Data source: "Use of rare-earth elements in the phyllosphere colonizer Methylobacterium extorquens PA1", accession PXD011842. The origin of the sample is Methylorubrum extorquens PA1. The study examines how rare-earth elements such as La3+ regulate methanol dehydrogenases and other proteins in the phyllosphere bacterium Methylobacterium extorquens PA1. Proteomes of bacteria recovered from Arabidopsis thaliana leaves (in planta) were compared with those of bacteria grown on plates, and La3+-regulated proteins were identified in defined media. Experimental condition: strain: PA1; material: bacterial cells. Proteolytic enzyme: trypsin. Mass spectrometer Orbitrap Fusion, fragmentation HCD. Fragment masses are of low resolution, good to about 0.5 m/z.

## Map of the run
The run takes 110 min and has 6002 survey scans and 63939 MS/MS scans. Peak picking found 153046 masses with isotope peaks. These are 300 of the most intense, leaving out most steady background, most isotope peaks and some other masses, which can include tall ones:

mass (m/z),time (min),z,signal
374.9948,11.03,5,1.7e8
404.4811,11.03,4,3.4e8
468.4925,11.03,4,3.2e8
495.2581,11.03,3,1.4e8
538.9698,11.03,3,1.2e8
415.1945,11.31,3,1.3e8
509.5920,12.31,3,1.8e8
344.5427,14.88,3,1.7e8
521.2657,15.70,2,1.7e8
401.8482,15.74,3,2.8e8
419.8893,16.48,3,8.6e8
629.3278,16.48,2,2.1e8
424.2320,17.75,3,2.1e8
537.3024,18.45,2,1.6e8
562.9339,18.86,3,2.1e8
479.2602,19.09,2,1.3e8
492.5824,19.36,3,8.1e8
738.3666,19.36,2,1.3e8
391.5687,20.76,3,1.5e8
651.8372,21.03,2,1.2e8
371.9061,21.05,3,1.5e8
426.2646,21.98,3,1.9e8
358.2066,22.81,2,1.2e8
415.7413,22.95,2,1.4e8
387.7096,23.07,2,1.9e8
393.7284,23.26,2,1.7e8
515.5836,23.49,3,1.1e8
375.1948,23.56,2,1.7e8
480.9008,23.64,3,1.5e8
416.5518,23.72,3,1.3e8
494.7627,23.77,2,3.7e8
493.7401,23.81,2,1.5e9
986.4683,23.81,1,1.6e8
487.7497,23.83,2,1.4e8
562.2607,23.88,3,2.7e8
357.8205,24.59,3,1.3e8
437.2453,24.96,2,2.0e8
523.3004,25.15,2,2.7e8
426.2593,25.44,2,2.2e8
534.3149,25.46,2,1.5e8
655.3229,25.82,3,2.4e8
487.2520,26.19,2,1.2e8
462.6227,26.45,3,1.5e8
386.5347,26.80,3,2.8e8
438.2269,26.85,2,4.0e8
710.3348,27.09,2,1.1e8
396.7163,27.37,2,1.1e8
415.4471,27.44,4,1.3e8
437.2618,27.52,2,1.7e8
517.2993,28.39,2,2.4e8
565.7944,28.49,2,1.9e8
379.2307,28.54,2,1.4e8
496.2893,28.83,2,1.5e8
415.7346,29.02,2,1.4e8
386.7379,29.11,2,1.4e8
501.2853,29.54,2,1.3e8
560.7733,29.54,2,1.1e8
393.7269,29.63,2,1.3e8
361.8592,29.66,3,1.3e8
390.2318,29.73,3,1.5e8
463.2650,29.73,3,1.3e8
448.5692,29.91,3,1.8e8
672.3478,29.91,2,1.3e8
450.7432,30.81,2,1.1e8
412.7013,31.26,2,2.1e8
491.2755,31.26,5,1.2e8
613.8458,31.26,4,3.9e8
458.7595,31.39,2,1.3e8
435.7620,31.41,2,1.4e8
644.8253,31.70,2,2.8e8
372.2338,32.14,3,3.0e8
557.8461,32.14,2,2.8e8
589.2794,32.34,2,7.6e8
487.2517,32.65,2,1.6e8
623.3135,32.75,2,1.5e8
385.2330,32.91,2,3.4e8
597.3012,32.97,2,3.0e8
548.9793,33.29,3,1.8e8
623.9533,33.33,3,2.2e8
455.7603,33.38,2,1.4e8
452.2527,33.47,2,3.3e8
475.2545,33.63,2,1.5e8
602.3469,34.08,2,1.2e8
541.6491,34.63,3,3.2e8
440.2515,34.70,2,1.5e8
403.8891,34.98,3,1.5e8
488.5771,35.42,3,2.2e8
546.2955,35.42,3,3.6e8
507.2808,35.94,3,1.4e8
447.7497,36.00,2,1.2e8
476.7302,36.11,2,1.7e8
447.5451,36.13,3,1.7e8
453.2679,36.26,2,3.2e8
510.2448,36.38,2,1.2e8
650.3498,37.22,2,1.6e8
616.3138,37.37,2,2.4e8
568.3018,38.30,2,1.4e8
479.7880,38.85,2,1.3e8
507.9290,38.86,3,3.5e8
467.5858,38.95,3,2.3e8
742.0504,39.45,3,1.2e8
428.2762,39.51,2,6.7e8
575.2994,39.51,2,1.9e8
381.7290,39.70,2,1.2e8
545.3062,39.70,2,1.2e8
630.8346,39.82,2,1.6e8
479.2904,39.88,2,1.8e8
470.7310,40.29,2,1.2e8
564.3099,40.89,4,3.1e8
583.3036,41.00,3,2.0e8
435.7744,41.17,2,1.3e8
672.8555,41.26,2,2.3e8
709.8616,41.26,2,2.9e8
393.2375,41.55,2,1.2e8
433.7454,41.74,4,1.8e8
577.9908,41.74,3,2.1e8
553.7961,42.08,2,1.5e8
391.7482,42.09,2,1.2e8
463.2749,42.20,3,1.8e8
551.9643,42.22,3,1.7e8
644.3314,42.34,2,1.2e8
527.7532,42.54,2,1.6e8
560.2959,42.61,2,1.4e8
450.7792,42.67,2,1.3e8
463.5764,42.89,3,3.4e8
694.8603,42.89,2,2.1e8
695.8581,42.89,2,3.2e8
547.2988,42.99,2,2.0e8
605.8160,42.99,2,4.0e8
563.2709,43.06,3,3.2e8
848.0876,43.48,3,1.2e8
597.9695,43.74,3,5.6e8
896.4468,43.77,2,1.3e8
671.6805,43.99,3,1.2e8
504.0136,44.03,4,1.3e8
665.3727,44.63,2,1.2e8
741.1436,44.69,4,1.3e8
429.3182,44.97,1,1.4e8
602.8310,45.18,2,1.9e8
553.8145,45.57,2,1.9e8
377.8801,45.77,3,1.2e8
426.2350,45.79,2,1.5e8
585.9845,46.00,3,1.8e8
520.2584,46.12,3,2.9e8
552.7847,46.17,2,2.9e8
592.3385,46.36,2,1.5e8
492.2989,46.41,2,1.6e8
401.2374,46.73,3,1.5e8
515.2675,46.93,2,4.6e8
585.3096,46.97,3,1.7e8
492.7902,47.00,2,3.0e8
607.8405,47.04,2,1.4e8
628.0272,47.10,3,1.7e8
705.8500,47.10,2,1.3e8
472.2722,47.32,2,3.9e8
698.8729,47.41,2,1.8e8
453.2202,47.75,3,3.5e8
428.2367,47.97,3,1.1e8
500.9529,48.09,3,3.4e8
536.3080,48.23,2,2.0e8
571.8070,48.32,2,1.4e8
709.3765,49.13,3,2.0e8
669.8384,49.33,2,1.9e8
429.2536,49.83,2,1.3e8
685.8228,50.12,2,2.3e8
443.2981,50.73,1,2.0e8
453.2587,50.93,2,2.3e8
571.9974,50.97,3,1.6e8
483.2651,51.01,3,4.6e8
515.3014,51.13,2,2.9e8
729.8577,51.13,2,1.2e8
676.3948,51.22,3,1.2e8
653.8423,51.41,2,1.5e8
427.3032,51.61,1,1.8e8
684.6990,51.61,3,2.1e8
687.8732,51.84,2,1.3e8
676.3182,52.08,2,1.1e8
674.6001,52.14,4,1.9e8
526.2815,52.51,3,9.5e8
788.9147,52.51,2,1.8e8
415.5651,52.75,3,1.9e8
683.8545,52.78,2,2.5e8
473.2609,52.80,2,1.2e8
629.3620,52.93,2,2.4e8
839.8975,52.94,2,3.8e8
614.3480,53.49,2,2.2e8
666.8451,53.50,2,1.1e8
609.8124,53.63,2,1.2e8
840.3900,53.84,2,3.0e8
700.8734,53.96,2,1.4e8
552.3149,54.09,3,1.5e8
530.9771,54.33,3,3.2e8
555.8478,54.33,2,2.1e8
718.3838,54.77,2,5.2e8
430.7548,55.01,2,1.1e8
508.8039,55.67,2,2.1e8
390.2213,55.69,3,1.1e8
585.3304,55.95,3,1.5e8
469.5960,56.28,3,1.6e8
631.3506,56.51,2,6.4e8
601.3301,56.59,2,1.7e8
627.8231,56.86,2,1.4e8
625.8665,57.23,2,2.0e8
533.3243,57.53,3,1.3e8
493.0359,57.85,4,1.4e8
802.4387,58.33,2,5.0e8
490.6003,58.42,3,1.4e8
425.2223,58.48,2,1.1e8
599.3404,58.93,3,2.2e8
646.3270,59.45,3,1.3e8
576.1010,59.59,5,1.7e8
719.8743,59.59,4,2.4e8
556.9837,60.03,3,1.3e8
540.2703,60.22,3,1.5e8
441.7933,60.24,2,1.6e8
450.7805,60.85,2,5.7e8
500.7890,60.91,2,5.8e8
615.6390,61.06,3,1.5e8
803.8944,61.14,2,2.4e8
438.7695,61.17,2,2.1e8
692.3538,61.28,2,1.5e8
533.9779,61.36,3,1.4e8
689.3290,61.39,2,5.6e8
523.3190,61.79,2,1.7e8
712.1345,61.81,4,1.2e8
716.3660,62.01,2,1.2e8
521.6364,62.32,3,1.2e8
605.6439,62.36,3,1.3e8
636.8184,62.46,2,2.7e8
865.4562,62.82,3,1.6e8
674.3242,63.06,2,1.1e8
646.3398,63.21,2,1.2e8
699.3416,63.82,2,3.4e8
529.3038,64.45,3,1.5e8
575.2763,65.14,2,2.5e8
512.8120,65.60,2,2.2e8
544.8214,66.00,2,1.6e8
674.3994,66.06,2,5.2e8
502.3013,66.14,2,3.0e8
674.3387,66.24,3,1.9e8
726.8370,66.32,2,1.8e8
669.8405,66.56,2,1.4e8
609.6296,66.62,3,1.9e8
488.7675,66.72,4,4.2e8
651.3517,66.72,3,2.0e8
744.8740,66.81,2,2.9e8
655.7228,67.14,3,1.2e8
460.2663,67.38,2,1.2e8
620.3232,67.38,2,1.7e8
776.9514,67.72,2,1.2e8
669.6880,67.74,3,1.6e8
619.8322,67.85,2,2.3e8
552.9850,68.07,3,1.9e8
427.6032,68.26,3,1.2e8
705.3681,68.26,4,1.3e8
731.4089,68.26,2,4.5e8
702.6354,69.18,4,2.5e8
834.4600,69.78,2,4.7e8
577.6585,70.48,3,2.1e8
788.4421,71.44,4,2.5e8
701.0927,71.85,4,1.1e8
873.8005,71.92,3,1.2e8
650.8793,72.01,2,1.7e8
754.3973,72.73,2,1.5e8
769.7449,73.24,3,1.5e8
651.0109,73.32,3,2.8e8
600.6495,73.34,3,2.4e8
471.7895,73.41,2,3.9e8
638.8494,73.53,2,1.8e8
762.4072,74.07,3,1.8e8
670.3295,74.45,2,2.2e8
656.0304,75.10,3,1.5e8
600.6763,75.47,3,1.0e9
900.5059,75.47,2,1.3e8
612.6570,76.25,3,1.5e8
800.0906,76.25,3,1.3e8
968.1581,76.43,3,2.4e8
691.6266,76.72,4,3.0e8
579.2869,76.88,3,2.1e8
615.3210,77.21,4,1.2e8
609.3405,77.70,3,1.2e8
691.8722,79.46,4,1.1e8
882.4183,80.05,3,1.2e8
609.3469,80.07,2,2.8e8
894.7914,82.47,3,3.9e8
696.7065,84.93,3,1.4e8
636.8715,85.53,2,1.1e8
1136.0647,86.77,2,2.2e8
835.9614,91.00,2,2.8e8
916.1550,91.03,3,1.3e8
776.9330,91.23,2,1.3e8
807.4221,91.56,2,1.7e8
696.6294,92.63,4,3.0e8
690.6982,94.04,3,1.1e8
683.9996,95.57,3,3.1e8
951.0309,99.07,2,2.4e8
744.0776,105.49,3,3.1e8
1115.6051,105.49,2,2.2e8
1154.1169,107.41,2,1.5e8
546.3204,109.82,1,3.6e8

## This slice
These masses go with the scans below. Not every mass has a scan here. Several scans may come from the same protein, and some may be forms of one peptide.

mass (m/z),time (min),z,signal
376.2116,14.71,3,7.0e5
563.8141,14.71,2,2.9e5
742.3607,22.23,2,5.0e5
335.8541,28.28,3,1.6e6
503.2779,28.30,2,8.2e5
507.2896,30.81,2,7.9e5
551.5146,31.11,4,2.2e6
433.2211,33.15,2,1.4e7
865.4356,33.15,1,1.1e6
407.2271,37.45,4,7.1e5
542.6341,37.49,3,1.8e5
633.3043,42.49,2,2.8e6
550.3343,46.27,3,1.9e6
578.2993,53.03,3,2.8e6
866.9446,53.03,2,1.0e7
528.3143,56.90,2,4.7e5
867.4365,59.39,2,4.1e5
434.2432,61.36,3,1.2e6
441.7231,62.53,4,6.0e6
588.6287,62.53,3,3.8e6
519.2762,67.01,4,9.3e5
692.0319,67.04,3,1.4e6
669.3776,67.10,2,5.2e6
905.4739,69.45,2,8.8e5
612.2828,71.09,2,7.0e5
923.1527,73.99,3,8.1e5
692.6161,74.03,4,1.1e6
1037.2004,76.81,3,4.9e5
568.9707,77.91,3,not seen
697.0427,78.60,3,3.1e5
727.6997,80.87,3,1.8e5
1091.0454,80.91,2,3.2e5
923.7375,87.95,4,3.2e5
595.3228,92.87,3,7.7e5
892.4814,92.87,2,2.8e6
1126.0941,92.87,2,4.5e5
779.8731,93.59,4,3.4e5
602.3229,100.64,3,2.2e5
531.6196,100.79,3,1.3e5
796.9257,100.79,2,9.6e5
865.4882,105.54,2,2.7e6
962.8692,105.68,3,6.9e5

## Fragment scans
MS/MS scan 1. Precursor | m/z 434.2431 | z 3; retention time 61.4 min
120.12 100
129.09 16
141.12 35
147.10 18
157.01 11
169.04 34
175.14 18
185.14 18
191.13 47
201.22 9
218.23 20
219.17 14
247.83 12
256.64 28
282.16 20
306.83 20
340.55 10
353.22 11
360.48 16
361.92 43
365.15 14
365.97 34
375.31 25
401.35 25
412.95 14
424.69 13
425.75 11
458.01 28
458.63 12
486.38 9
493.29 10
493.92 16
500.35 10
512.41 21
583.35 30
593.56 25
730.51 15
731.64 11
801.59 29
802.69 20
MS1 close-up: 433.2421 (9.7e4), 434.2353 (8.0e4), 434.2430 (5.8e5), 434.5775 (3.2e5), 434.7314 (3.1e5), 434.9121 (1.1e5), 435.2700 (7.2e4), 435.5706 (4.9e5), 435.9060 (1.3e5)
Fragment assignments:
ion	m/z
y1+ +R	175.14
y3+ +SL	375.31
y4+ +H	512.41
y5+ +A	583.35
y6+ +F	730.51
y6++	365.97
y7+ +A	801.59
y7++	401.35
y8++ +L	458.01
y9++ +A	493.29
y10+++ +P	361.92
b5+	500.35
b2-H2O+	201.22
a2+	191.13
imm F	120.12
y7+ isotope	802.69
Best candidate: FAPALAFAHSLR - very strong

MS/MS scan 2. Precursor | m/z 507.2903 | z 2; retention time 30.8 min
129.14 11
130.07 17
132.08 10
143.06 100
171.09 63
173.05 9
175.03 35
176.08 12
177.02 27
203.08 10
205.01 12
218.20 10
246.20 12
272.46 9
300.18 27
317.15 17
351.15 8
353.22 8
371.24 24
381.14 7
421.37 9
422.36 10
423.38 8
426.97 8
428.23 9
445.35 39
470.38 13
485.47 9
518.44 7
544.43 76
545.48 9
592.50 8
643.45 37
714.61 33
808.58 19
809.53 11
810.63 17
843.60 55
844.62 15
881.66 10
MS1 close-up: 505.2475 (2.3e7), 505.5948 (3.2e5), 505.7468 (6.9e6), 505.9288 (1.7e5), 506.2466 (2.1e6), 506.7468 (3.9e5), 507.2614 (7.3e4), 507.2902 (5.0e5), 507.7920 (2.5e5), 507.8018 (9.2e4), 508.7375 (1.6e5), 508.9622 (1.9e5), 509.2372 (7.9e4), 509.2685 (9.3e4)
Fragment assignments:
ion	m/z
y1+ +R	175.03
y2+ +A	246.20
y3+ +A	317.15
y4+ +Q	445.35
y5+ +V	544.43
y6+ +V	643.45
y7+ +A	714.61
y8+ +E	843.60
y8++	422.36
b2+ +AV	171.09
b3+ +E	300.18
b4+ +A	371.24
b5+ +V	470.38
y4-NH3+	428.23
b4-H2O+	353.22
a2+	143.06
y5+ isotope	545.48
y8+ isotope	844.62
Best candidate: AVEAVVQAAR - very strong

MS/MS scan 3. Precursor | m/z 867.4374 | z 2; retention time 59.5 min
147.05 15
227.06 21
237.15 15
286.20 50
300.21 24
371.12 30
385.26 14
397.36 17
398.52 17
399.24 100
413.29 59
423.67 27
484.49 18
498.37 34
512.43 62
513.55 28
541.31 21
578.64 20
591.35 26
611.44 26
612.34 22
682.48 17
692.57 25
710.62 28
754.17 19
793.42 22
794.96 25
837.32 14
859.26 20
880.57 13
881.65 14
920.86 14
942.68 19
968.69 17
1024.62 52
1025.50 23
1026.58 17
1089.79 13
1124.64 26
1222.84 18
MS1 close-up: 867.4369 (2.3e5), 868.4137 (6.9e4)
Fragment assignments:
ion	m/z
y5+	591.35
y7+ +N[+0.9840]S	793.42
y8+ +S	880.57
y10+ +GS	1024.62
b3+ +VDA	286.20
b4+ +L	399.24
b5+ +I	512.43
b6+ +V	611.44
b7+ +V	710.62
b7-H2O+	692.57
a7+	682.48
y9++ or a5+	484.49
b5+ isotope	513.55
y10+ isotope	1025.50
Best candidate: VDALIVVGSSN[+0.9840]SSNSQR - moderate; VDALIVVGSSNSSN[+0.9840]SQR - very weak; VDALIVVGSSNSSNSQ[+0.9840]R - very weak
Positional isomers that this scan does not fully resolve.

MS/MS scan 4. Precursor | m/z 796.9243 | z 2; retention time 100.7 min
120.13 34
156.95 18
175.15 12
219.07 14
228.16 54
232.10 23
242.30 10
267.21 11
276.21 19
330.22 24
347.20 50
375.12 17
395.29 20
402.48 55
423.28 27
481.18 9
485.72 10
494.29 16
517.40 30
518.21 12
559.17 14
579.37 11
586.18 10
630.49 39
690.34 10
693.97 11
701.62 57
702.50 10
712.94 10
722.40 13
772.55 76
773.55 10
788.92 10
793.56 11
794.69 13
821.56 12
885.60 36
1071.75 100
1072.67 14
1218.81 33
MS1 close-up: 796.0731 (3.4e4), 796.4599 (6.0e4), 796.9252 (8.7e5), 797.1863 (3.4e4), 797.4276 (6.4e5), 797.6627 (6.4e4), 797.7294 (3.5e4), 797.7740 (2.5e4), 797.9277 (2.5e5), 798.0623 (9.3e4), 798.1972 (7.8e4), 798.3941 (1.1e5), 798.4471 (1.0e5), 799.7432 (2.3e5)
Fragment assignments:
ion	m/z
y1+ +R	175.15
y2+ +G	232.10
y4+ +GI	402.48
y5+ +D	517.40
y6+ +L	630.49
y7+ +A	701.62
y8+ +A	772.55
y9+ +L	885.60
y11+ +GE	1071.75
y12+ +F	1218.81
b3+ +VGA	228.16
b4+ +F	375.12
b6+ +FG	579.37
b8+ +EL	821.56
b7-H2O+	690.34
a5+	494.29
a8+	793.56
imm F	120.13
y5+ isotope	518.21
y7+ isotope	702.50
y8+ isotope	773.55
y11+ isotope	1072.67
Best candidate: VGAFFGELAALDGIGR - very strong

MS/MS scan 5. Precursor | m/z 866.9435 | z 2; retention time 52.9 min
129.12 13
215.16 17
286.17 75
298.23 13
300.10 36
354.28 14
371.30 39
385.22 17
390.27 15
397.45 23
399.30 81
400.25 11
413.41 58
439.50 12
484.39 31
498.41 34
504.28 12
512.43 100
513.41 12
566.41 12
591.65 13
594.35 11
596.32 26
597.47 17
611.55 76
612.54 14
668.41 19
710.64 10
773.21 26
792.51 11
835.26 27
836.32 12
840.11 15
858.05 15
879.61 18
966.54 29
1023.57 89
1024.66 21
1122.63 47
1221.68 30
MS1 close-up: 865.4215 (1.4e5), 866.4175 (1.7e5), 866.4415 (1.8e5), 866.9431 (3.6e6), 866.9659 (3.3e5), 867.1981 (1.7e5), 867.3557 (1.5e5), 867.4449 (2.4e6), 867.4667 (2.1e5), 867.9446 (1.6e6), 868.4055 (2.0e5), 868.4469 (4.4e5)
Fragment assignments:
ion	m/z
y3+ +SQR	390.27
y4+ +N	504.28
y7+ +NSS	792.51
y8+ +S	879.61
y9+ +S	966.54
y10+ +G	1023.57
y11+ +V	1122.63
y12+ +V	1221.68
b2+ +VD	215.16
b3+ +A	286.17
b4+ +L	399.30
b5+ +I	512.43
b7+ +VV	710.64
a4+	371.30
b6+ or y12++	611.55
prec-H2O++	858.05
b4+ isotope	400.25
b5+ isotope	513.41
y10+ isotope	1024.66
Best candidate: VDALIVVGSSNSSNSQR - very strong

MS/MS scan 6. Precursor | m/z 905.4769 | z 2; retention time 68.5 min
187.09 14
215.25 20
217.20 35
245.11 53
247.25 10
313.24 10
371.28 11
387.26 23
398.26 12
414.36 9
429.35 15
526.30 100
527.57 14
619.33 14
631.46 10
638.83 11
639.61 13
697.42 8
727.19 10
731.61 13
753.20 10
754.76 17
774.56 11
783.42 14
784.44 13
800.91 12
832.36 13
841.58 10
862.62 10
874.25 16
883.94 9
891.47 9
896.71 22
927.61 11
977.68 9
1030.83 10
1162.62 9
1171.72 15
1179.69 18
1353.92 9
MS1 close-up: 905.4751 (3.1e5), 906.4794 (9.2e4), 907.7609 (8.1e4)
Fragment assignments:
ion	m/z
y4+	429.35
y5+ +P	526.30
y6+ +L	639.61
y11+	1179.69
y14++ +TGD	727.19
y15++ +I	783.42
b2+ +MI	245.11
b6+	631.46
b11+	1171.72
y9-H2O+	977.68
y11-NH3+	1162.62
a2+	217.20
prec-H2O++	896.71
Best candidate: MIITGDPSQIDLPPGQK - strong

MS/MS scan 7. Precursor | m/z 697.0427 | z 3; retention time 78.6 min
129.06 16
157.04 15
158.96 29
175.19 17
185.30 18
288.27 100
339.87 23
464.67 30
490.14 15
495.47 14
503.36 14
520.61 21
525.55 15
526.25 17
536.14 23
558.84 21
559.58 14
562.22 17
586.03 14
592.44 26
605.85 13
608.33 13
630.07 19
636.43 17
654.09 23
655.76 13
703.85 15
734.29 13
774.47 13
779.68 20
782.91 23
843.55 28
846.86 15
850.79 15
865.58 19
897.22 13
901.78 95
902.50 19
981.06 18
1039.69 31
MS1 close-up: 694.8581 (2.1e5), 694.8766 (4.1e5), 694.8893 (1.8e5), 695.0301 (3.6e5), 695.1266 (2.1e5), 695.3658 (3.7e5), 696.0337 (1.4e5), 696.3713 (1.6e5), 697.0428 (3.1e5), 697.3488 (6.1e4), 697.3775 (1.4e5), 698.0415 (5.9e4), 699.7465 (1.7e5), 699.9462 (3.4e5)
Fragment assignments:
ion	m/z
y1+ +R	175.19
y2+ +I	288.27
y5++ +FKD	339.87
y8++ +WDA	526.25
b9+	1039.69
b9++	520.61
b15++	901.78
a2+	185.30
imm W	158.96
Best candidate: LVLRAEEIDWDAFKDIR - strong

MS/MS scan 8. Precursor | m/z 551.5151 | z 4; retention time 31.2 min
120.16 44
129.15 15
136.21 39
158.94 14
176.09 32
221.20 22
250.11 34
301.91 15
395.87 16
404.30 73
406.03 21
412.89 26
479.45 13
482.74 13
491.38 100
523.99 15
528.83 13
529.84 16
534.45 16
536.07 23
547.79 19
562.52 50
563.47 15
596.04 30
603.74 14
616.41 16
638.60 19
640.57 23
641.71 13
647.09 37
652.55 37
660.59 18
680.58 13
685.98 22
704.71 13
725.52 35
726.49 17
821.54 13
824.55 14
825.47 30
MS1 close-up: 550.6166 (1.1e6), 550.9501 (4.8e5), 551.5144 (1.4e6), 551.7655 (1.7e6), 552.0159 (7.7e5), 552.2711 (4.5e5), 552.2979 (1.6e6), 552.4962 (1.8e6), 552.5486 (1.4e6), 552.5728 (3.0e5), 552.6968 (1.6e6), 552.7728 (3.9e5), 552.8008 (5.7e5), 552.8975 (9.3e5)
Fragment assignments:
ion	m/z
y4+	491.38
y5+ +A	562.52
y6+ +Y	725.52
y14++	824.55
y15+++ +H	596.04
y17+++ +GI	652.55
b11++	603.74
b14++ +IC[+57.0215]Y	821.54
b9-H2O++	479.45
a2+	221.20
imm F	120.16
imm Y	136.21
y5+ isotope	563.47
y6+ isotope	726.49
Best candidate: FTGIHGPHKDDIC[+57.0215]YATTNR - strong

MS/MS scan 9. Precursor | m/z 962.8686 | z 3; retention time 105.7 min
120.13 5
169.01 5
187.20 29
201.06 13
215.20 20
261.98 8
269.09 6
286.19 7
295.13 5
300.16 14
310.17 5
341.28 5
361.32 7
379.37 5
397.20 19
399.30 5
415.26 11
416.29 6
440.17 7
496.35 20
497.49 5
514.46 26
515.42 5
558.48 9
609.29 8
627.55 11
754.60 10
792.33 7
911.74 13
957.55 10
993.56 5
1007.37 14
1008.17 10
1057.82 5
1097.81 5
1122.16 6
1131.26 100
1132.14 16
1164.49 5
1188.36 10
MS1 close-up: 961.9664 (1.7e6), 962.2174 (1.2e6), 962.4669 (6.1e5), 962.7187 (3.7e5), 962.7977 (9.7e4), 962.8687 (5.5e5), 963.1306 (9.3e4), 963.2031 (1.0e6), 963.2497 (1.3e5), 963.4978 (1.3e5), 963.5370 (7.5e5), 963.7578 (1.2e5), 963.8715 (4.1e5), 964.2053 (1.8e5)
Fragment assignments: nothing assigned
Best candidate: unknown

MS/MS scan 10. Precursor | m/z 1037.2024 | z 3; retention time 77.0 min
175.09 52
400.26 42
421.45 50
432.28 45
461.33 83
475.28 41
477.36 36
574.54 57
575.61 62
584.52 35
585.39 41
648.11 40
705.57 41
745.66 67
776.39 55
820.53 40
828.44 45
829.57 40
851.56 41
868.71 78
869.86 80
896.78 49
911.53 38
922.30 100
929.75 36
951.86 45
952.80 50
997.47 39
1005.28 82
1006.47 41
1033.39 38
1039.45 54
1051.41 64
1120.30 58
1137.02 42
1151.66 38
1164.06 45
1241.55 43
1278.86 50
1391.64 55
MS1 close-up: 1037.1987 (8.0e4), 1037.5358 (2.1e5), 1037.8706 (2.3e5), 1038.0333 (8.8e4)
Fragment assignments:
ion	m/z
y1+ +R	175.09
y4+ +SQA	461.33
y5+ +L	574.54
b4+	421.45
b11+	952.80
b13+ +AQ	1151.66
b19++	896.78
b8-H2O+	705.57
Best candidate: HGLIGTGSSAAAQPLSSQQLSELSSQLSQAR - weak

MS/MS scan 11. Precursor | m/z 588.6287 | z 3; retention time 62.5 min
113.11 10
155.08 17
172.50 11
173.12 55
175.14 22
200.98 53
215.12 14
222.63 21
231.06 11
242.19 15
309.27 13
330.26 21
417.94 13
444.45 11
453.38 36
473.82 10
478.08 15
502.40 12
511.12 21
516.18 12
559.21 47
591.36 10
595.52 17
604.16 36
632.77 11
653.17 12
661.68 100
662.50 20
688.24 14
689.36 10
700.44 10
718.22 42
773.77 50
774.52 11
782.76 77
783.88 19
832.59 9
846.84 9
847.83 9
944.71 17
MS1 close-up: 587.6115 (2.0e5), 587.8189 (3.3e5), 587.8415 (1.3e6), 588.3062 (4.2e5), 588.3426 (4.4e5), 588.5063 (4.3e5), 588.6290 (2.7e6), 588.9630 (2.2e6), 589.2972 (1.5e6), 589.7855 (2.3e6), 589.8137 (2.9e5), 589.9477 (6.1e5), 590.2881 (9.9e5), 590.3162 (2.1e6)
Fragment assignments:
ion	m/z
y1+ +R	175.14
y4+ +DIR	559.21
y6++ +FK	417.94
y7++ +A	453.38
y8++ +D	511.12
y9++ +W	604.16
y10++ +D	661.68
y11++ +I	718.22
y12++ +E	782.76
y13++ +E	846.84
b2+ +AE	200.98
b3+ +E	330.26
a2+	173.12
y3+ or y7-H2O++	444.45
Best candidate: AEEIDWDAFKDIRR - very strong

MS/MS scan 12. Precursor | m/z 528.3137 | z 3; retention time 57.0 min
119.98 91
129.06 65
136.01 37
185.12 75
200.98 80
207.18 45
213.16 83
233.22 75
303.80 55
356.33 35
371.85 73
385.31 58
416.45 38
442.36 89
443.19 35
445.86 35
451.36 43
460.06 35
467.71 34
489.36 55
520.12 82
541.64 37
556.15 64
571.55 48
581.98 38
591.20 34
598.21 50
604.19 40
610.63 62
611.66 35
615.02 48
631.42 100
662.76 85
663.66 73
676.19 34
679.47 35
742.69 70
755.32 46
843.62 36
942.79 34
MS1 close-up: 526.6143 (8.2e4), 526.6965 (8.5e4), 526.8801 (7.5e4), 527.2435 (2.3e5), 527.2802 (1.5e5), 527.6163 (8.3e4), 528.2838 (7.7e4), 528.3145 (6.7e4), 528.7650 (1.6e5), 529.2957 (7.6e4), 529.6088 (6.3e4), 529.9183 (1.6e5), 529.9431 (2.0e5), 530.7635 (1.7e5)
Fragment assignments: nothing assigned
Best candidate: unassigned

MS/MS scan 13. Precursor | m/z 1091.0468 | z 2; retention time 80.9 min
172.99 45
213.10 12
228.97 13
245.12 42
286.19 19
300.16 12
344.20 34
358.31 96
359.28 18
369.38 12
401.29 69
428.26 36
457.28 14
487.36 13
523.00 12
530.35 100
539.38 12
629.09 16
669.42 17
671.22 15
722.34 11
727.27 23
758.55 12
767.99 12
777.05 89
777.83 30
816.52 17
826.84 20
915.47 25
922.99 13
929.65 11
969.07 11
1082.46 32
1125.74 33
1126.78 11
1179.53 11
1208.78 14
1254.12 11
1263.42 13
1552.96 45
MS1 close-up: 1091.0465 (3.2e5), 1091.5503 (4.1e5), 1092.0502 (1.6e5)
Fragment assignments:
ion	m/z
y7+	669.42
y8+ +F	816.52
y9+ +I	929.65
y11+ +PV	1125.74
y14++ +SGA	671.22
y16+ +PD	1552.96
y16++	777.05
y17++ +V	826.84
b1+ +[+43.0058]-E	172.99
b2+ +L	286.19
b3+ +D	401.29
b4+ +E	530.35
b5+ +V	629.09
y3-NH3+	300.16
y16-H2O++	767.99
prec-H2O++	1082.46
y11+ isotope	1126.78
Best candidate: [+43.0058]-ELDEVPDSGAPVIFSAHGVAK - strong

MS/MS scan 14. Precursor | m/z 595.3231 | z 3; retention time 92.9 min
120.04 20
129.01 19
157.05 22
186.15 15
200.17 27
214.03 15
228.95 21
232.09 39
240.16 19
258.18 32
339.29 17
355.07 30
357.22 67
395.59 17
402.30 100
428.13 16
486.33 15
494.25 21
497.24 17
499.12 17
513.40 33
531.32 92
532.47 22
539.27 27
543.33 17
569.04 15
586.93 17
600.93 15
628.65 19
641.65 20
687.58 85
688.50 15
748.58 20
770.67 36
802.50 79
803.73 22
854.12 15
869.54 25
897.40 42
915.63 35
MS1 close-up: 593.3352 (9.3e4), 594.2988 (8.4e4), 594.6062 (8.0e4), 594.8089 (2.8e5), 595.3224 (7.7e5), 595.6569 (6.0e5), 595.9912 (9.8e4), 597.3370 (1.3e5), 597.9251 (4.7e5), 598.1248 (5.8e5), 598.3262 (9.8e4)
Fragment assignments:
ion	m/z
y2+ +GR	232.09
y4+ +GI	402.30
y5+ +E	531.32
y7+ +GV	687.58
y8+ +D	802.50
y9+ +L	915.63
b3+ +SGL	258.18
b4+ +V	357.22
b5+ +E	486.33
b9+	869.54
b3-H2O+	240.16
b4-H2O+	339.29
b6-H2O+	539.27
b12-H2O++	569.04
y5+ isotope	532.47
y7+ isotope	688.50
Best candidate: SGLVEAVNVLDGVEGIGR - very strong

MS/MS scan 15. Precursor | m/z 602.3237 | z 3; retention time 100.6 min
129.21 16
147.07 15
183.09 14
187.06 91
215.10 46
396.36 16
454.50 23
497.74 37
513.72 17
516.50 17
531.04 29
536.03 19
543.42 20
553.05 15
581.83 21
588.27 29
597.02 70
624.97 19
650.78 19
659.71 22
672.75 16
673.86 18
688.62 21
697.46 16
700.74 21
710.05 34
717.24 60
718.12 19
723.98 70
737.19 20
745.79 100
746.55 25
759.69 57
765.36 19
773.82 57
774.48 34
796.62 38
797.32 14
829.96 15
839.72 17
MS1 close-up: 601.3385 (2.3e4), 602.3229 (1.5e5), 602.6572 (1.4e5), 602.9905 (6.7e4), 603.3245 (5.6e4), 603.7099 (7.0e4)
Fragment assignments: nothing assigned
Best candidate: unknown

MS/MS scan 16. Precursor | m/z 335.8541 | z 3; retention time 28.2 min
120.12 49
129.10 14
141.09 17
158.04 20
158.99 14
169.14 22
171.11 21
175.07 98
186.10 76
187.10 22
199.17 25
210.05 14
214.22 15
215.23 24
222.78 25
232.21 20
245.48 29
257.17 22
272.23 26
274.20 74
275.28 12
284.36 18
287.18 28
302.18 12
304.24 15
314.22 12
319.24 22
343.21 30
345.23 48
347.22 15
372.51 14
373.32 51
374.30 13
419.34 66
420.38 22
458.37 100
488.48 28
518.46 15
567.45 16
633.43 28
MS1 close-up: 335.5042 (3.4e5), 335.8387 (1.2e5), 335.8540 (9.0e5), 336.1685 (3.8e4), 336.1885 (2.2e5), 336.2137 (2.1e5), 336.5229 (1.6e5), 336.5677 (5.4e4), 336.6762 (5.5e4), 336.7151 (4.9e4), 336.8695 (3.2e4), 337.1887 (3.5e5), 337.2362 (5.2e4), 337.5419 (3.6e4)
Fragment assignments:
ion	m/z
y1+ +R	175.07
y2+ +V	274.20
y3+ +V	373.32
y4+ +D	488.48
b2+ +FR	304.24
b3+ +D	419.34
b4+ +V	518.46
b5+ +D	633.43
b2-NH3+ or y7+++	287.18
imm F	120.12
y3+ isotope	374.30
b3+ isotope	420.38
Best candidate: FRDVDVVR - very strong

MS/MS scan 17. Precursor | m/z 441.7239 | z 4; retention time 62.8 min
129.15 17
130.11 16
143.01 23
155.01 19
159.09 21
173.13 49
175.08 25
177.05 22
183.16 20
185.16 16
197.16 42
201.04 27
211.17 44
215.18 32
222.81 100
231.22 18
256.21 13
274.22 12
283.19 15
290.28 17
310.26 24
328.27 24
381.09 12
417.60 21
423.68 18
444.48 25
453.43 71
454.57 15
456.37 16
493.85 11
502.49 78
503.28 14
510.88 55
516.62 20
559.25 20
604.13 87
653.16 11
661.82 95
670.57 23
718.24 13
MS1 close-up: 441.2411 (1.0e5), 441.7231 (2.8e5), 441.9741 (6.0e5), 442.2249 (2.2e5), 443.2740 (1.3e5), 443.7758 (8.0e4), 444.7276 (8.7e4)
Same neutral mass as scan 11, in a different charge state and at about the same time. Recurring here: that scan's b2+, y1+, y4+, y7++, y8++, y9++, y10++ and y11++.
Fragment assignments:
ion	m/z
y1+ +R	175.08
y3++ +IR	222.81
y4+ +D	559.25
y7++ +AFK	453.43
y8++ +D	510.88
y9++ +W	604.13
y10++ +D	661.82
y11++ +I	718.24
b2+ +AE	201.04
a2+	173.13
y3+ or y7-H2O++	444.48
imm W	159.09
Best candidate: AEEIDWDAFKDIRR - very strong

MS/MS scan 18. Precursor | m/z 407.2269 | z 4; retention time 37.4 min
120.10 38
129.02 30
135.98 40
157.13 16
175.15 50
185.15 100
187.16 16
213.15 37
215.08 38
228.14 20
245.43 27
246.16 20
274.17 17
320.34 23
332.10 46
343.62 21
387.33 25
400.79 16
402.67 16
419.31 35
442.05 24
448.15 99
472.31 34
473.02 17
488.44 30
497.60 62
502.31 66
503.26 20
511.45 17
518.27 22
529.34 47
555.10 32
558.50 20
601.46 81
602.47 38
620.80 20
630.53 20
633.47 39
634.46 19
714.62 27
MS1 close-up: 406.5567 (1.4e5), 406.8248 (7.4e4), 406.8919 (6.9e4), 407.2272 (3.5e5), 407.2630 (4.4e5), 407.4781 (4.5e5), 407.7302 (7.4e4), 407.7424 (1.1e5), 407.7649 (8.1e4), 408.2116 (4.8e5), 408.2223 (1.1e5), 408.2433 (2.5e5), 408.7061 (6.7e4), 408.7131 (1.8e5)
Against scan 16, the neutral mass is about 620.34 Da heavier. The peaks in common include scan 16's b3+, b4+, b5+, y1+ and y2+.
Fragment assignments:
ion	m/z
y1+ +R	175.15
y2+ +V	274.17
y3+ +L	387.33
y4+ +D	502.31
y5++ +H	320.34
y7++ +VR	448.15
y8++ +V	497.60
y8+++	332.10
y9++ +D	555.10
b3+ +FRD	419.31
b4+ +V	518.27
b5+ +D	633.47
b10++	620.80
y1-H2O+	157.13
imm F	120.10
y4+ isotope	503.26
b5+ isotope	634.46
Best candidate: FRDVDVVRHDLVR - very strong

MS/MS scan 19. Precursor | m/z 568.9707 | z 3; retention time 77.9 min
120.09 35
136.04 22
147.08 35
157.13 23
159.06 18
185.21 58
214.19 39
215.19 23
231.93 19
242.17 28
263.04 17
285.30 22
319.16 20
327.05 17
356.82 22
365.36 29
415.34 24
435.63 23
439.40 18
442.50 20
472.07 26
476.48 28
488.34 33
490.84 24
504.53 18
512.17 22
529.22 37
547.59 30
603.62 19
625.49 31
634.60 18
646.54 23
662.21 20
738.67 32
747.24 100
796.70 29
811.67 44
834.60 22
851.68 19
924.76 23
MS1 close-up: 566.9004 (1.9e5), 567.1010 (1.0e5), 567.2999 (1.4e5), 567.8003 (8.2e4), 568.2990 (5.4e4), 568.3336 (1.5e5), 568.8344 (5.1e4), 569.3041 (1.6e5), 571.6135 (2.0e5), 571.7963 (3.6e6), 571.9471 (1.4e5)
Fragment assignments:
ion	m/z
y1+ +K	147.08
y3+ +AF	365.36
y12++	747.24
y13++ +V	796.70
b4++	242.17
b7+ +AEE	811.67
b8+ +I	924.76
y10-H2O++	603.62
b11-H2O++	662.21
a2+	185.21
imm F	120.09
imm W	159.06
Best candidate: LVLRAEEIDWDAFK - very strong

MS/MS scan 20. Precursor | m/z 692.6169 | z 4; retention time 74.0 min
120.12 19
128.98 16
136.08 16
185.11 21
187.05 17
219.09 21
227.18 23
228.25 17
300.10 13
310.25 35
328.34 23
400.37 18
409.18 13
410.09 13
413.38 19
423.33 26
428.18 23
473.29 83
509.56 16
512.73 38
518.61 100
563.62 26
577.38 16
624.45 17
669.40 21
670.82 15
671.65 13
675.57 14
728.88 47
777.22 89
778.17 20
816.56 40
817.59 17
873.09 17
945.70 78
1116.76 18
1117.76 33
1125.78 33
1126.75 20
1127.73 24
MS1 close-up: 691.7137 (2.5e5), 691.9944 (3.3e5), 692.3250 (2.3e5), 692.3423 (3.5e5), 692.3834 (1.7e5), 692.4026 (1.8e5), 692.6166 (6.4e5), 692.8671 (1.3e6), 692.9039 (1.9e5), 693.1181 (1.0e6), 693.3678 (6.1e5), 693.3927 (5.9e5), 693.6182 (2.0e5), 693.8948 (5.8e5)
Relative to scan 13, the neutral mass is about 586.36 Da heavier. The peaks in common include scan 13's y7+, y8+, y11+ and y16++. Shifted by that mass: scan 13's b4+ to 1116.76 (b10+ here).
Fragment assignments:
ion	m/z
y7+	669.40
y8+ +F	816.56
y11+ +PVI	1125.78
y11++	563.62
y16++	777.22
y16+++	518.61
b2+ +GA	128.98
b10+	1116.76
y20+++ or y14++	670.82
imm F	120.12
y8+ isotope	817.59
y11+ isotope	1126.75
Best candidate: GAVFVRELDEVPDSGAPVIFSAHGVAK - strong

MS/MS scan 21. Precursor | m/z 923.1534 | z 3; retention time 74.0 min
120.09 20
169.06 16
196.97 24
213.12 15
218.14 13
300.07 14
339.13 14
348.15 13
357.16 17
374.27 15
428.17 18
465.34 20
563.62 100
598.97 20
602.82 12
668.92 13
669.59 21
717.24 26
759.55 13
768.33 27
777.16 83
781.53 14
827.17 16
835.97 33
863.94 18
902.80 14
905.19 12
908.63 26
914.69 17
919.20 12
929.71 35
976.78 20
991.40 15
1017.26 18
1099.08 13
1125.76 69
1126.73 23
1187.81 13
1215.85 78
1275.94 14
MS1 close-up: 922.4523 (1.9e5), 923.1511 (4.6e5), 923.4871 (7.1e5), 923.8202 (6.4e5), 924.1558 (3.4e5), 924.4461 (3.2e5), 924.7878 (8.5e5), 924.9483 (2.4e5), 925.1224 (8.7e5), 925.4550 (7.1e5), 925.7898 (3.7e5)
Same neutral mass as scan 20, at another charge and at about the same time. Recurring here: that scan's y7+, y11+, y11++ and y16++.
Fragment assignments:
ion	m/z
y2+ +AK	218.14
y4+ +GV	374.27
y7+ +SAH	669.59
y9+ +IF	929.71
y9++	465.34
y11+ +PV	1125.76
y11++	563.62
y12++ +A	598.97
y16++	777.16
b7+	759.55
b11+	1215.85
b19++	976.78
b25++	1275.94
a11+	1187.81
imm F	120.09
y11+ isotope	1126.73
Best candidate: GAVFVRELDEVPDSGAPVIFSAHGVAK - strong

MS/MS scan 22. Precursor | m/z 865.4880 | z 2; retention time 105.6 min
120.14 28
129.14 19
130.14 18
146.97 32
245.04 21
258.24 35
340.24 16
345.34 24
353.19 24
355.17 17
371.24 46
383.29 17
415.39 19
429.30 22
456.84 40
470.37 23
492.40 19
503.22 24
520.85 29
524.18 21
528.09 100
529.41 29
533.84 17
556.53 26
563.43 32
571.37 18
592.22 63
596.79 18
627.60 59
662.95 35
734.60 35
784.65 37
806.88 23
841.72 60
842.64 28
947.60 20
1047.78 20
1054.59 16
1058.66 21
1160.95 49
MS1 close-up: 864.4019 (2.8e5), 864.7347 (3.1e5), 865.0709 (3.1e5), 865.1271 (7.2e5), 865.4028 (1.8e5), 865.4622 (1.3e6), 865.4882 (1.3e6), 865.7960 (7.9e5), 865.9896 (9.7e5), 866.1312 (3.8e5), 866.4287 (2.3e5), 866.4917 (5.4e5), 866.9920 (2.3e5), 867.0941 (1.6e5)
Fragment assignments:
ion	m/z
y4+	524.18
y6+ +PL	734.60
y9+ +EIA	1047.78
y10+ +I	1160.95
b4-NH3+	383.29
a5+	429.30
imm F	120.14
Best candidate: GLQTGIIEIAPLAFMR - strong

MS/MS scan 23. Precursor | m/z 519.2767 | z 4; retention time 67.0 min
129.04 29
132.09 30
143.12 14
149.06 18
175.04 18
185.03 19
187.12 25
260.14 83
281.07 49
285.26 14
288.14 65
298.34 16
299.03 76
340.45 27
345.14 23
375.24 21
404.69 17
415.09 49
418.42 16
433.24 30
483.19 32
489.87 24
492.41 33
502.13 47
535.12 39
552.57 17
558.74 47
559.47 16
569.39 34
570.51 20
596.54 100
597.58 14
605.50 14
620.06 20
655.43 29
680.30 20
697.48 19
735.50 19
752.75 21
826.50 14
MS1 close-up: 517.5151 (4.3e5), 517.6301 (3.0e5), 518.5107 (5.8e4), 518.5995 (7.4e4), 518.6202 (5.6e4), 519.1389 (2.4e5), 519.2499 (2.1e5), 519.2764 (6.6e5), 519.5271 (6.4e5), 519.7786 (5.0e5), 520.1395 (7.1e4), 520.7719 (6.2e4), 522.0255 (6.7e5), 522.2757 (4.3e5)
Fragment assignments:
ion	m/z
y1+ +R	175.04
y3+ +AE	375.24
y5+ +GH	569.39
y5++	285.26
y6+ +Q	697.48
y7+ +E	826.50
y11++	620.06
y12++ +A	655.43
y13+++ +H	483.19
y14++ +G	752.75
y14+++	502.13
y15+++ +V	535.12
y16+++ +A	558.74
y17+++ +L	596.54
b2+ +TW	288.14
b11-H2O++	559.47
a2+	260.14
y6-NH3+ or b13-H2O++	680.30
Best candidate: TWLAVGHAVSLLEQGHAER - very strong

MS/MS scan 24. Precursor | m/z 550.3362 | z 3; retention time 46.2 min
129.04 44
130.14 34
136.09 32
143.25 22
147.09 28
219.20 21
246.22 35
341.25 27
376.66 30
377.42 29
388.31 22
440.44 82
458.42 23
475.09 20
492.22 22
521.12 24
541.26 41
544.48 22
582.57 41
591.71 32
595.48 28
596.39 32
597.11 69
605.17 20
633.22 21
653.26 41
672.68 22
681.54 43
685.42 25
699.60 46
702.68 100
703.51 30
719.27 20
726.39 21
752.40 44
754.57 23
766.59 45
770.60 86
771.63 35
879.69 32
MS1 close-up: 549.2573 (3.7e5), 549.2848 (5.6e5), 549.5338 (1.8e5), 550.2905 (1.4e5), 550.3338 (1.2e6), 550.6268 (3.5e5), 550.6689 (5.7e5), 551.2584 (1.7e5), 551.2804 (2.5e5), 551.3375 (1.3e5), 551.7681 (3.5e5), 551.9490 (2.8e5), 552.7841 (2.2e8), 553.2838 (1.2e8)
Fragment assignments:
ion	m/z
y1+ +K	147.09
y2+ +V	246.22
y4+ +LV	458.42
y5+ +H	595.48
y7+ +GN	766.59
y8+ +L	879.69
b7+	699.60
b8+ +A	770.60
b12++	596.39
b13++ +L	653.26
b14++ +V	702.68
b15++ +V	752.40
b4+ or y8++	440.44
b7-H2O+ or y14-H2O++	681.54
prec-H2O+++	544.48
b8+ isotope	771.63
Best candidate: RLGITGTALGNHLVVK - very strong

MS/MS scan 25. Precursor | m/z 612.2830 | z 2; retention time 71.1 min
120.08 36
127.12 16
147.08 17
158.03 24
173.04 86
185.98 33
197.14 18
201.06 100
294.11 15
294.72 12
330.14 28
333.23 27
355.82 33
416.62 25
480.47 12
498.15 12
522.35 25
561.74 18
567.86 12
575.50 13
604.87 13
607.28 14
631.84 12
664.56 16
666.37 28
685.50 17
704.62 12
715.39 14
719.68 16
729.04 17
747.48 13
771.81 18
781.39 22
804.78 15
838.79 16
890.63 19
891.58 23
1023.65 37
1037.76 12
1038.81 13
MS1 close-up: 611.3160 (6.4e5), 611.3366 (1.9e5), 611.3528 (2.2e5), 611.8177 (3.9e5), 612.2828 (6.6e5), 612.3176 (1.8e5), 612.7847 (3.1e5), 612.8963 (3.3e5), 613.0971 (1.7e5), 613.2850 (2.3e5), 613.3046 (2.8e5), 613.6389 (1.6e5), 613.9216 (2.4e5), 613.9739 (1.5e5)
Fragment assignments:
ion	m/z
y1+ +K	147.08
y2+ +F	294.11
y5+ +WDA	666.37
y6+ +D	781.39
y8+ +EI	1023.65
b2+ +AE	201.06
b3+ +E	330.14
a2+	173.04
imm F	120.08
Best candidate: AEEIDWDAFK - very strong

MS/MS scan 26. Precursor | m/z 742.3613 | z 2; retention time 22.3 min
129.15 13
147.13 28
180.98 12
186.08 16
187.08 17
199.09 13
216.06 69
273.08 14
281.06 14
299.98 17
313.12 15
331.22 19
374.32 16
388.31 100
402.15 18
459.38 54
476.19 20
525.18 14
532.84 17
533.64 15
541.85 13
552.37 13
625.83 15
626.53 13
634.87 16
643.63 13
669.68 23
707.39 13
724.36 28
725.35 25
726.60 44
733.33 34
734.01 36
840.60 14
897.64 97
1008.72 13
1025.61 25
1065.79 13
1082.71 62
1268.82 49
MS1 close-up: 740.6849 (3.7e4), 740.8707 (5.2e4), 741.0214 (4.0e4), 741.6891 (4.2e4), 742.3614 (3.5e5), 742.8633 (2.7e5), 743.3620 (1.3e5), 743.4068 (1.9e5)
Fragment assignments:
ion	m/z
y1+ +K	147.13
y3+ +PS	331.22
y4+ +G	388.31
y7+ +PLA	669.68
y8+ +G	726.60
y9+ +N	840.60
y10+ +G	897.64
y12+ +GQ	1082.71
y12++	541.85
y14+ +GE	1268.82
y14++	634.87
b2+ +SQ	216.06
b3+ +G	273.08
b4+ +E	402.15
y1-H2O+	129.15
b2-NH3+	199.09
b7-H2O+	626.53
a4+	374.32
y5+ or b5+	459.38
y11-NH3+ or b11-NH3+	1008.72
b11+ or y11+	1025.61
prec-H2O++	733.33
Best candidate: SQGEGQGNGPLAGPSK - very strong

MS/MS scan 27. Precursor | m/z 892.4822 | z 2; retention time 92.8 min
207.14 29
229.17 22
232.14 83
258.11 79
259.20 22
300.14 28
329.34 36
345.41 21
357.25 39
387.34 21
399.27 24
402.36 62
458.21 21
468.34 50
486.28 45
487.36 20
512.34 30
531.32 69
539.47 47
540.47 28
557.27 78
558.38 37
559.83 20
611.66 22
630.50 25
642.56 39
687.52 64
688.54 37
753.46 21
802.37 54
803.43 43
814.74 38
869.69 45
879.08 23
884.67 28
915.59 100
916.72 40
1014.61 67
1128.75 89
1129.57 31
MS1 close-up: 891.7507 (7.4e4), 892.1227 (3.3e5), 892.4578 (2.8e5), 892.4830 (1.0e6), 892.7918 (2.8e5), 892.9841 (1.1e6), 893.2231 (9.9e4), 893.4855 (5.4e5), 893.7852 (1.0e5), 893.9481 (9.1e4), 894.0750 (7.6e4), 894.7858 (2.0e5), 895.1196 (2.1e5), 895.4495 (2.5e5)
Same neutral mass as scan 14, in a different charge state and at about the same time. The peaks in common include scan 14's b5+, b9+, y2+, y4+, y5+, y7+, y8+ and y9+.
Fragment assignments:
ion	m/z
y2+ +GR	232.14
y3+ +I	345.41
y4+ +G	402.36
y5+ +E	531.32
y6+ +V	630.50
y7+ +G	687.52
y8+ +D	802.37
y9+ +L	915.59
y10+ +V	1014.61
y11+ +N	1128.75
b3+ +SGL	258.11
b4+ +V	357.25
b5+ +E	486.28
b6+ +A	557.27
b9+ +VNV	869.69
b5-H2O+	468.34
b8-NH3+	753.46
a5+ or y9++	458.21
b5+ isotope	487.36
b6+ isotope	558.38
y7+ isotope	688.54
y9+ isotope	916.72
y11+ isotope	1129.57
Best candidate: SGLVEAVNVLDGVEGIGR - very strong

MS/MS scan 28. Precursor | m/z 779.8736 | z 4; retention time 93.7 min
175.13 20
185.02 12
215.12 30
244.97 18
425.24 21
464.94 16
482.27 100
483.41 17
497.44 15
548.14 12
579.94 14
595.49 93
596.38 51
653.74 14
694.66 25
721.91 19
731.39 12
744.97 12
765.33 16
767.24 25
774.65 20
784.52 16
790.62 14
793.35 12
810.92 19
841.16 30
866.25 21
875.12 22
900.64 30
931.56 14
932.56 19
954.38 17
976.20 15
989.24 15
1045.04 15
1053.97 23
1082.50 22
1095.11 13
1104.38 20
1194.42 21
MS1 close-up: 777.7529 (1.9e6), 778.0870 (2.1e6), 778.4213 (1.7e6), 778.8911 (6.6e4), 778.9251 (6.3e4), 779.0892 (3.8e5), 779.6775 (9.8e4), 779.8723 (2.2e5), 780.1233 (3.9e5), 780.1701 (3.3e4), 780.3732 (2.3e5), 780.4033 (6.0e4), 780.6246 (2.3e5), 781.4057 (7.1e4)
Fragment assignments:
ion	m/z
y1+ +R	175.13
y3+ +YS	425.24
y4+ +G	482.27
y5+ +I	595.49
b15++	875.12
b16++ +L	931.56
b17++ +D	989.24
b19++ +ET	1104.38
b6-H2O+	731.39
b19-H2O++	1095.11
a2+	215.12
y4+ isotope	483.41
Best candidate: EIDEFDDEHAIHLLALDETESVIGYSR - strong

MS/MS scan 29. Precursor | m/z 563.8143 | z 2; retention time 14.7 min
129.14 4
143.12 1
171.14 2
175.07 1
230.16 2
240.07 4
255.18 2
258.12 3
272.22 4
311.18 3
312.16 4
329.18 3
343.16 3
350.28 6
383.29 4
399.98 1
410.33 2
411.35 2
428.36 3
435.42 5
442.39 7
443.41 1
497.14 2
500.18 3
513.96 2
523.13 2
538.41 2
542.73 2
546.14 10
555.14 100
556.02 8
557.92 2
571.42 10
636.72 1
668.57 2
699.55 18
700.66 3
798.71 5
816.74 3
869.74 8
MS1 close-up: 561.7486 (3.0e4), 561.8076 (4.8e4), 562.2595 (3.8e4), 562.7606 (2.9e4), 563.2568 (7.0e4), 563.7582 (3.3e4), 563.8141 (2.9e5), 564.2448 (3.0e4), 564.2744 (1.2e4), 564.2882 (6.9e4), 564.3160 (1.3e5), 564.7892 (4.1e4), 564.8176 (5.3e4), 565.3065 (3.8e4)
Fragment assignments:
ion	m/z
y2+ +PR	272.22
y3+ +A	343.16
y4+ +V	442.39
y5+ +E	571.42
y6+ +K	699.55
y6++	350.28
y7+ +V	798.71
y8+ +A	869.74
y8++	435.42
y9++ +E	500.18
b2+ +QE	258.12
b3+ +A	329.18
b4+ +V	428.36
b2-H2O+	240.07
b3-H2O+	311.18
b3-NH3+	312.16
prec-H2O++	555.14
y4+ isotope	443.41
y6+ isotope	700.66
Best candidate: QEAVKEVAPR - very strong

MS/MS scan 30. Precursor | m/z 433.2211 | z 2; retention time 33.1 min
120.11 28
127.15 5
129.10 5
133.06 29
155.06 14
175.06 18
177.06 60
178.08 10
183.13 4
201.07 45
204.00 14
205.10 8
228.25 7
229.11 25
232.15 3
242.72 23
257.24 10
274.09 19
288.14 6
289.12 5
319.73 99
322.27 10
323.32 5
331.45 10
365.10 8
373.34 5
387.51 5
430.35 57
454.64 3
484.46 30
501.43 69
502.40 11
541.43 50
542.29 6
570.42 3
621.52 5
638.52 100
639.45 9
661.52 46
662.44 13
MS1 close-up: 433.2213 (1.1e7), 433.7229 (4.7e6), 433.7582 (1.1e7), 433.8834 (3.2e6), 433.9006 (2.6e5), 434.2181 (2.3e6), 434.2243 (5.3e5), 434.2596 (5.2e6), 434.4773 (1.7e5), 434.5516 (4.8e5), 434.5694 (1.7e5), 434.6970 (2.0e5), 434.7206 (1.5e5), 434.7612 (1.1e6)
Fragment assignments:
ion	m/z
y1+ +R	175.06
y2+ +V	274.09
y3+ +V	373.34
y4+ +G	430.35
y5+ +A	501.43
y6+ +C[+57.0215]	661.52
y6++	331.45
b3+ +GFC[+57.0215]	365.10
y2-NH3+	257.24
a2+	177.06
imm F	120.11
y5+ isotope	502.40
y6+ isotope	662.44
Best candidate: GFC[+57.0215]AGVVR - very strong

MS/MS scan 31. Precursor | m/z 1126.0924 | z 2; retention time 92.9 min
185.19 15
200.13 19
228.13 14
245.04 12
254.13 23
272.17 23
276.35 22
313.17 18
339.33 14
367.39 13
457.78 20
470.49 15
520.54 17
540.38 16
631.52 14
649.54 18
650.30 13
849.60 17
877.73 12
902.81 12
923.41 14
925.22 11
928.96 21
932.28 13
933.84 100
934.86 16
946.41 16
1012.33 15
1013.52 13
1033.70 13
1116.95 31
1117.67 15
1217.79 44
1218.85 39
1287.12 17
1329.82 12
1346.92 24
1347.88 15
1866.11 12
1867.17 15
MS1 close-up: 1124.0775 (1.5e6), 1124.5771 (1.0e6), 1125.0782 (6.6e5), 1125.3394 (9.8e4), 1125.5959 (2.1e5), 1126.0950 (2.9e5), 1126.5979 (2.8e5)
Fragment assignments:
ion	m/z
y2+ +TR	276.35
y5+ +PFE	649.54
y7+ +LS	849.60
y11+	1217.79
y12+ +E	1346.92
y16+	1866.11
y16++	933.84
b2+ +LA	185.19
b3+ +S	272.17
b9+	1033.70
b12+ +PGV	1287.12
y5-H2O+	631.52
y12-NH3+	1329.82
b3-H2O+	254.13
b4-H2O+	367.39
prec-H2O++	1116.95
y11+ isotope	1218.85
y12+ isotope	1347.88
y16+ isotope	1867.17
Best candidate: LASIPFFKEPGVDLSPFETR at M+1 - very strong

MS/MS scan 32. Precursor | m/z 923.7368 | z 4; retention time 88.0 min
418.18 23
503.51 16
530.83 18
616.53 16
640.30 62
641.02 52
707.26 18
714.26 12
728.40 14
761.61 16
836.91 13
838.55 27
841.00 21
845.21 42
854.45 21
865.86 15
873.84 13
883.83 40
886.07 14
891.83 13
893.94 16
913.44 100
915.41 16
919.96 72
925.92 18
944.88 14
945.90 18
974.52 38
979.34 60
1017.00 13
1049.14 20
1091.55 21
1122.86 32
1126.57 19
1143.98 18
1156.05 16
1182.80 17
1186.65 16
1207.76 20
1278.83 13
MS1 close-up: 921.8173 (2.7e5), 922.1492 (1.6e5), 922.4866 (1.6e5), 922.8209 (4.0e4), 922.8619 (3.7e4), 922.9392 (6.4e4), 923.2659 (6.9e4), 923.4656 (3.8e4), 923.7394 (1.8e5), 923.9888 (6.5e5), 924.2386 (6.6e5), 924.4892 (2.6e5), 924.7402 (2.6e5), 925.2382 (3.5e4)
Fragment assignments:
ion	m/z
y5+	616.53
y11+	1278.83
y11++	640.30
y13++ +DK	761.61
y17++	925.92
y18++ +P	974.52
y20++ +PH	1091.55
y27+++	979.34
b4+	418.18
b16++	873.84
b22++	1143.98
b23++ +K	1207.76
Best candidate: [+43.0058]-SADTINLTADPNRVPHPAVTGDKPPLEILLC[+57.0215]APR - very weak

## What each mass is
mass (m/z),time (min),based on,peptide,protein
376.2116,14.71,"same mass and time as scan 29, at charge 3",QEAVKEVAPR,ispH
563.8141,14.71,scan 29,QEAVKEVAPR,ispH
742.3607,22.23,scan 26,SQGEGQGNGPLAGPSK,Lipopolysaccharide biosynthesis protein (A0AAX3WKA7)
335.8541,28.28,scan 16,FRDVDVVR,ybeZ
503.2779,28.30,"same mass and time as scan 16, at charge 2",FRDVDVVR,ybeZ
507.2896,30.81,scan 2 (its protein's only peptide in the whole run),AVEAVVQAAR,Cation:proton antiporter (A0AAX3WGB4) (rests on one peptide)
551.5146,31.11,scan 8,FTGIHGPHKDDIC[+57.0215]YATTNR,ispH
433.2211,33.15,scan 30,GFC[+57.0215]AGVVR,ispH
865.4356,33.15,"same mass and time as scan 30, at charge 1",GFC[+57.0215]AGVVR,ispH
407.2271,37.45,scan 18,FRDVDVVRHDLVR,ybeZ
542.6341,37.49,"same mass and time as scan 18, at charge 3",FRDVDVVRHDLVR,ybeZ
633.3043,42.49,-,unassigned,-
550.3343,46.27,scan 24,RLGITGTALGNHLVVK,ybeZ
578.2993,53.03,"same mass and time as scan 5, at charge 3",VDALIVVGSSNSSNSQR,ispH
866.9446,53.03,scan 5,VDALIVVGSSNSSNSQR,ispH
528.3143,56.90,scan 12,unassigned,-
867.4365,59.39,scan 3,VDALIVVGSSN[+0.9840]SSNSQR (site uncertain),ispH
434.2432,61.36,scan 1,FAPALAFAHSLR,Lipopolysaccharide biosynthesis protein (A0AAX3WKA7)
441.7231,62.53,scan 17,AEEIDWDAFKDIRR,ispH
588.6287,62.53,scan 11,AEEIDWDAFKDIRR,ispH
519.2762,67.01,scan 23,TWLAVGHAVSLLEQGHAER,ybeZ
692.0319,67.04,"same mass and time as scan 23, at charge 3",TWLAVGHAVSLLEQGHAER,ybeZ
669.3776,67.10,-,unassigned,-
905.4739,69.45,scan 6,MIITGDPSQIDLPPGQK,ybeZ
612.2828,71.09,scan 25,AEEIDWDAFK,ispH
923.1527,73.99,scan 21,GAVFVRELDEVPDSGAPVIFSAHGVAK,ispH
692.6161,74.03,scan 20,GAVFVRELDEVPDSGAPVIFSAHGVAK,ispH
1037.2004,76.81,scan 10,HGLIGTGSSAAAQPLSSQQLSELSSQLSQAR (uncertain),"Lipopolysaccharide biosynthesis protein (A0AAX3WKA7), if the peptide is right"
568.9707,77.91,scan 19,LVLRAEEIDWDAFK,ispH
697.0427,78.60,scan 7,LVLRAEEIDWDAFKDIR,ispH
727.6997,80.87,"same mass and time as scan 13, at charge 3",[+43.0058]-ELDEVPDSGAPVIFSAHGVAK,ispH
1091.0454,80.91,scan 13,[+43.0058]-ELDEVPDSGAPVIFSAHGVAK,ispH
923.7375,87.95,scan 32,[+43.0058]-SADTINLTADPNRVPHPAVTGDKPPLEILLC[+57.0215]APR (only a guess),"ispH, if the peptide is right"
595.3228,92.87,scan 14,SGLVEAVNVLDGVEGIGR,ybeZ
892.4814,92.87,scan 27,SGLVEAVNVLDGVEGIGR,ybeZ
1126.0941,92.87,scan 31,LASIPFFKEPGVDLSPFETR at M+1,Crp/Fnr family transcriptional regulator (A0A1S1P0Y5)
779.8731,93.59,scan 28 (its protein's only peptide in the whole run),EIDEFDDEHAIHLLALDETESVIGYSR,Acyl-homoserine-lactone synthase (A0AAX3WDN6) (rests on one peptide)
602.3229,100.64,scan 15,unassigned,-
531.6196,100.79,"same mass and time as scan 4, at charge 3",VGAFFGELAALDGIGR,Crp/Fnr family transcriptional regulator (A0A1S1P0Y5)
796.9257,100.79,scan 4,VGAFFGELAALDGIGR,Crp/Fnr family transcriptional regulator (A0A1S1P0Y5)
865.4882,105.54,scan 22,GLQTGIIEIAPLAFMR,ybeZ
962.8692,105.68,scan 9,unassigned,-

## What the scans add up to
- Scans 1 and 26: 2 peptides of Lipopolysaccharide biosynthesis protein (KEC54_10505, A0AAX3WKA7, Methylorubrum extorquens). These scans cover residues 534-545 and 606-621 of its 804 residues. Scan 10 may belong here too.
- Scans 3, 5, 7, 8, 11, 13, 17, 19, 20, 21, 25, 29 and 30: 10 peptides of 4-hydroxy-3-methylbut-2-enyl diphosphate reductase (ispH, A0A1P8QTY5, Methylorubrum extorquens). These scans cover residues 36-43, 79-105, 210-255 and 270-287 of its 340 residues. Scan 32 may belong here too.
- Scans 4 and 31: 2 peptides of Crp/Fnr family transcriptional regulator (BK022_19890, A0A1S1P0Y5, Methylorubrum extorquens). These scans cover residues 6-25 and 74-89 of its 234 residues.
- Scans 6, 14, 16, 18, 22, 23, 24 and 27: 7 peptides of PhoH-like protein (ybeZ, A0A2N9AP38, Methylorubrum extorquens). These scans cover residues 58-73, 175-193, 241-256, 291-325 and 328-340 of its 368 residues.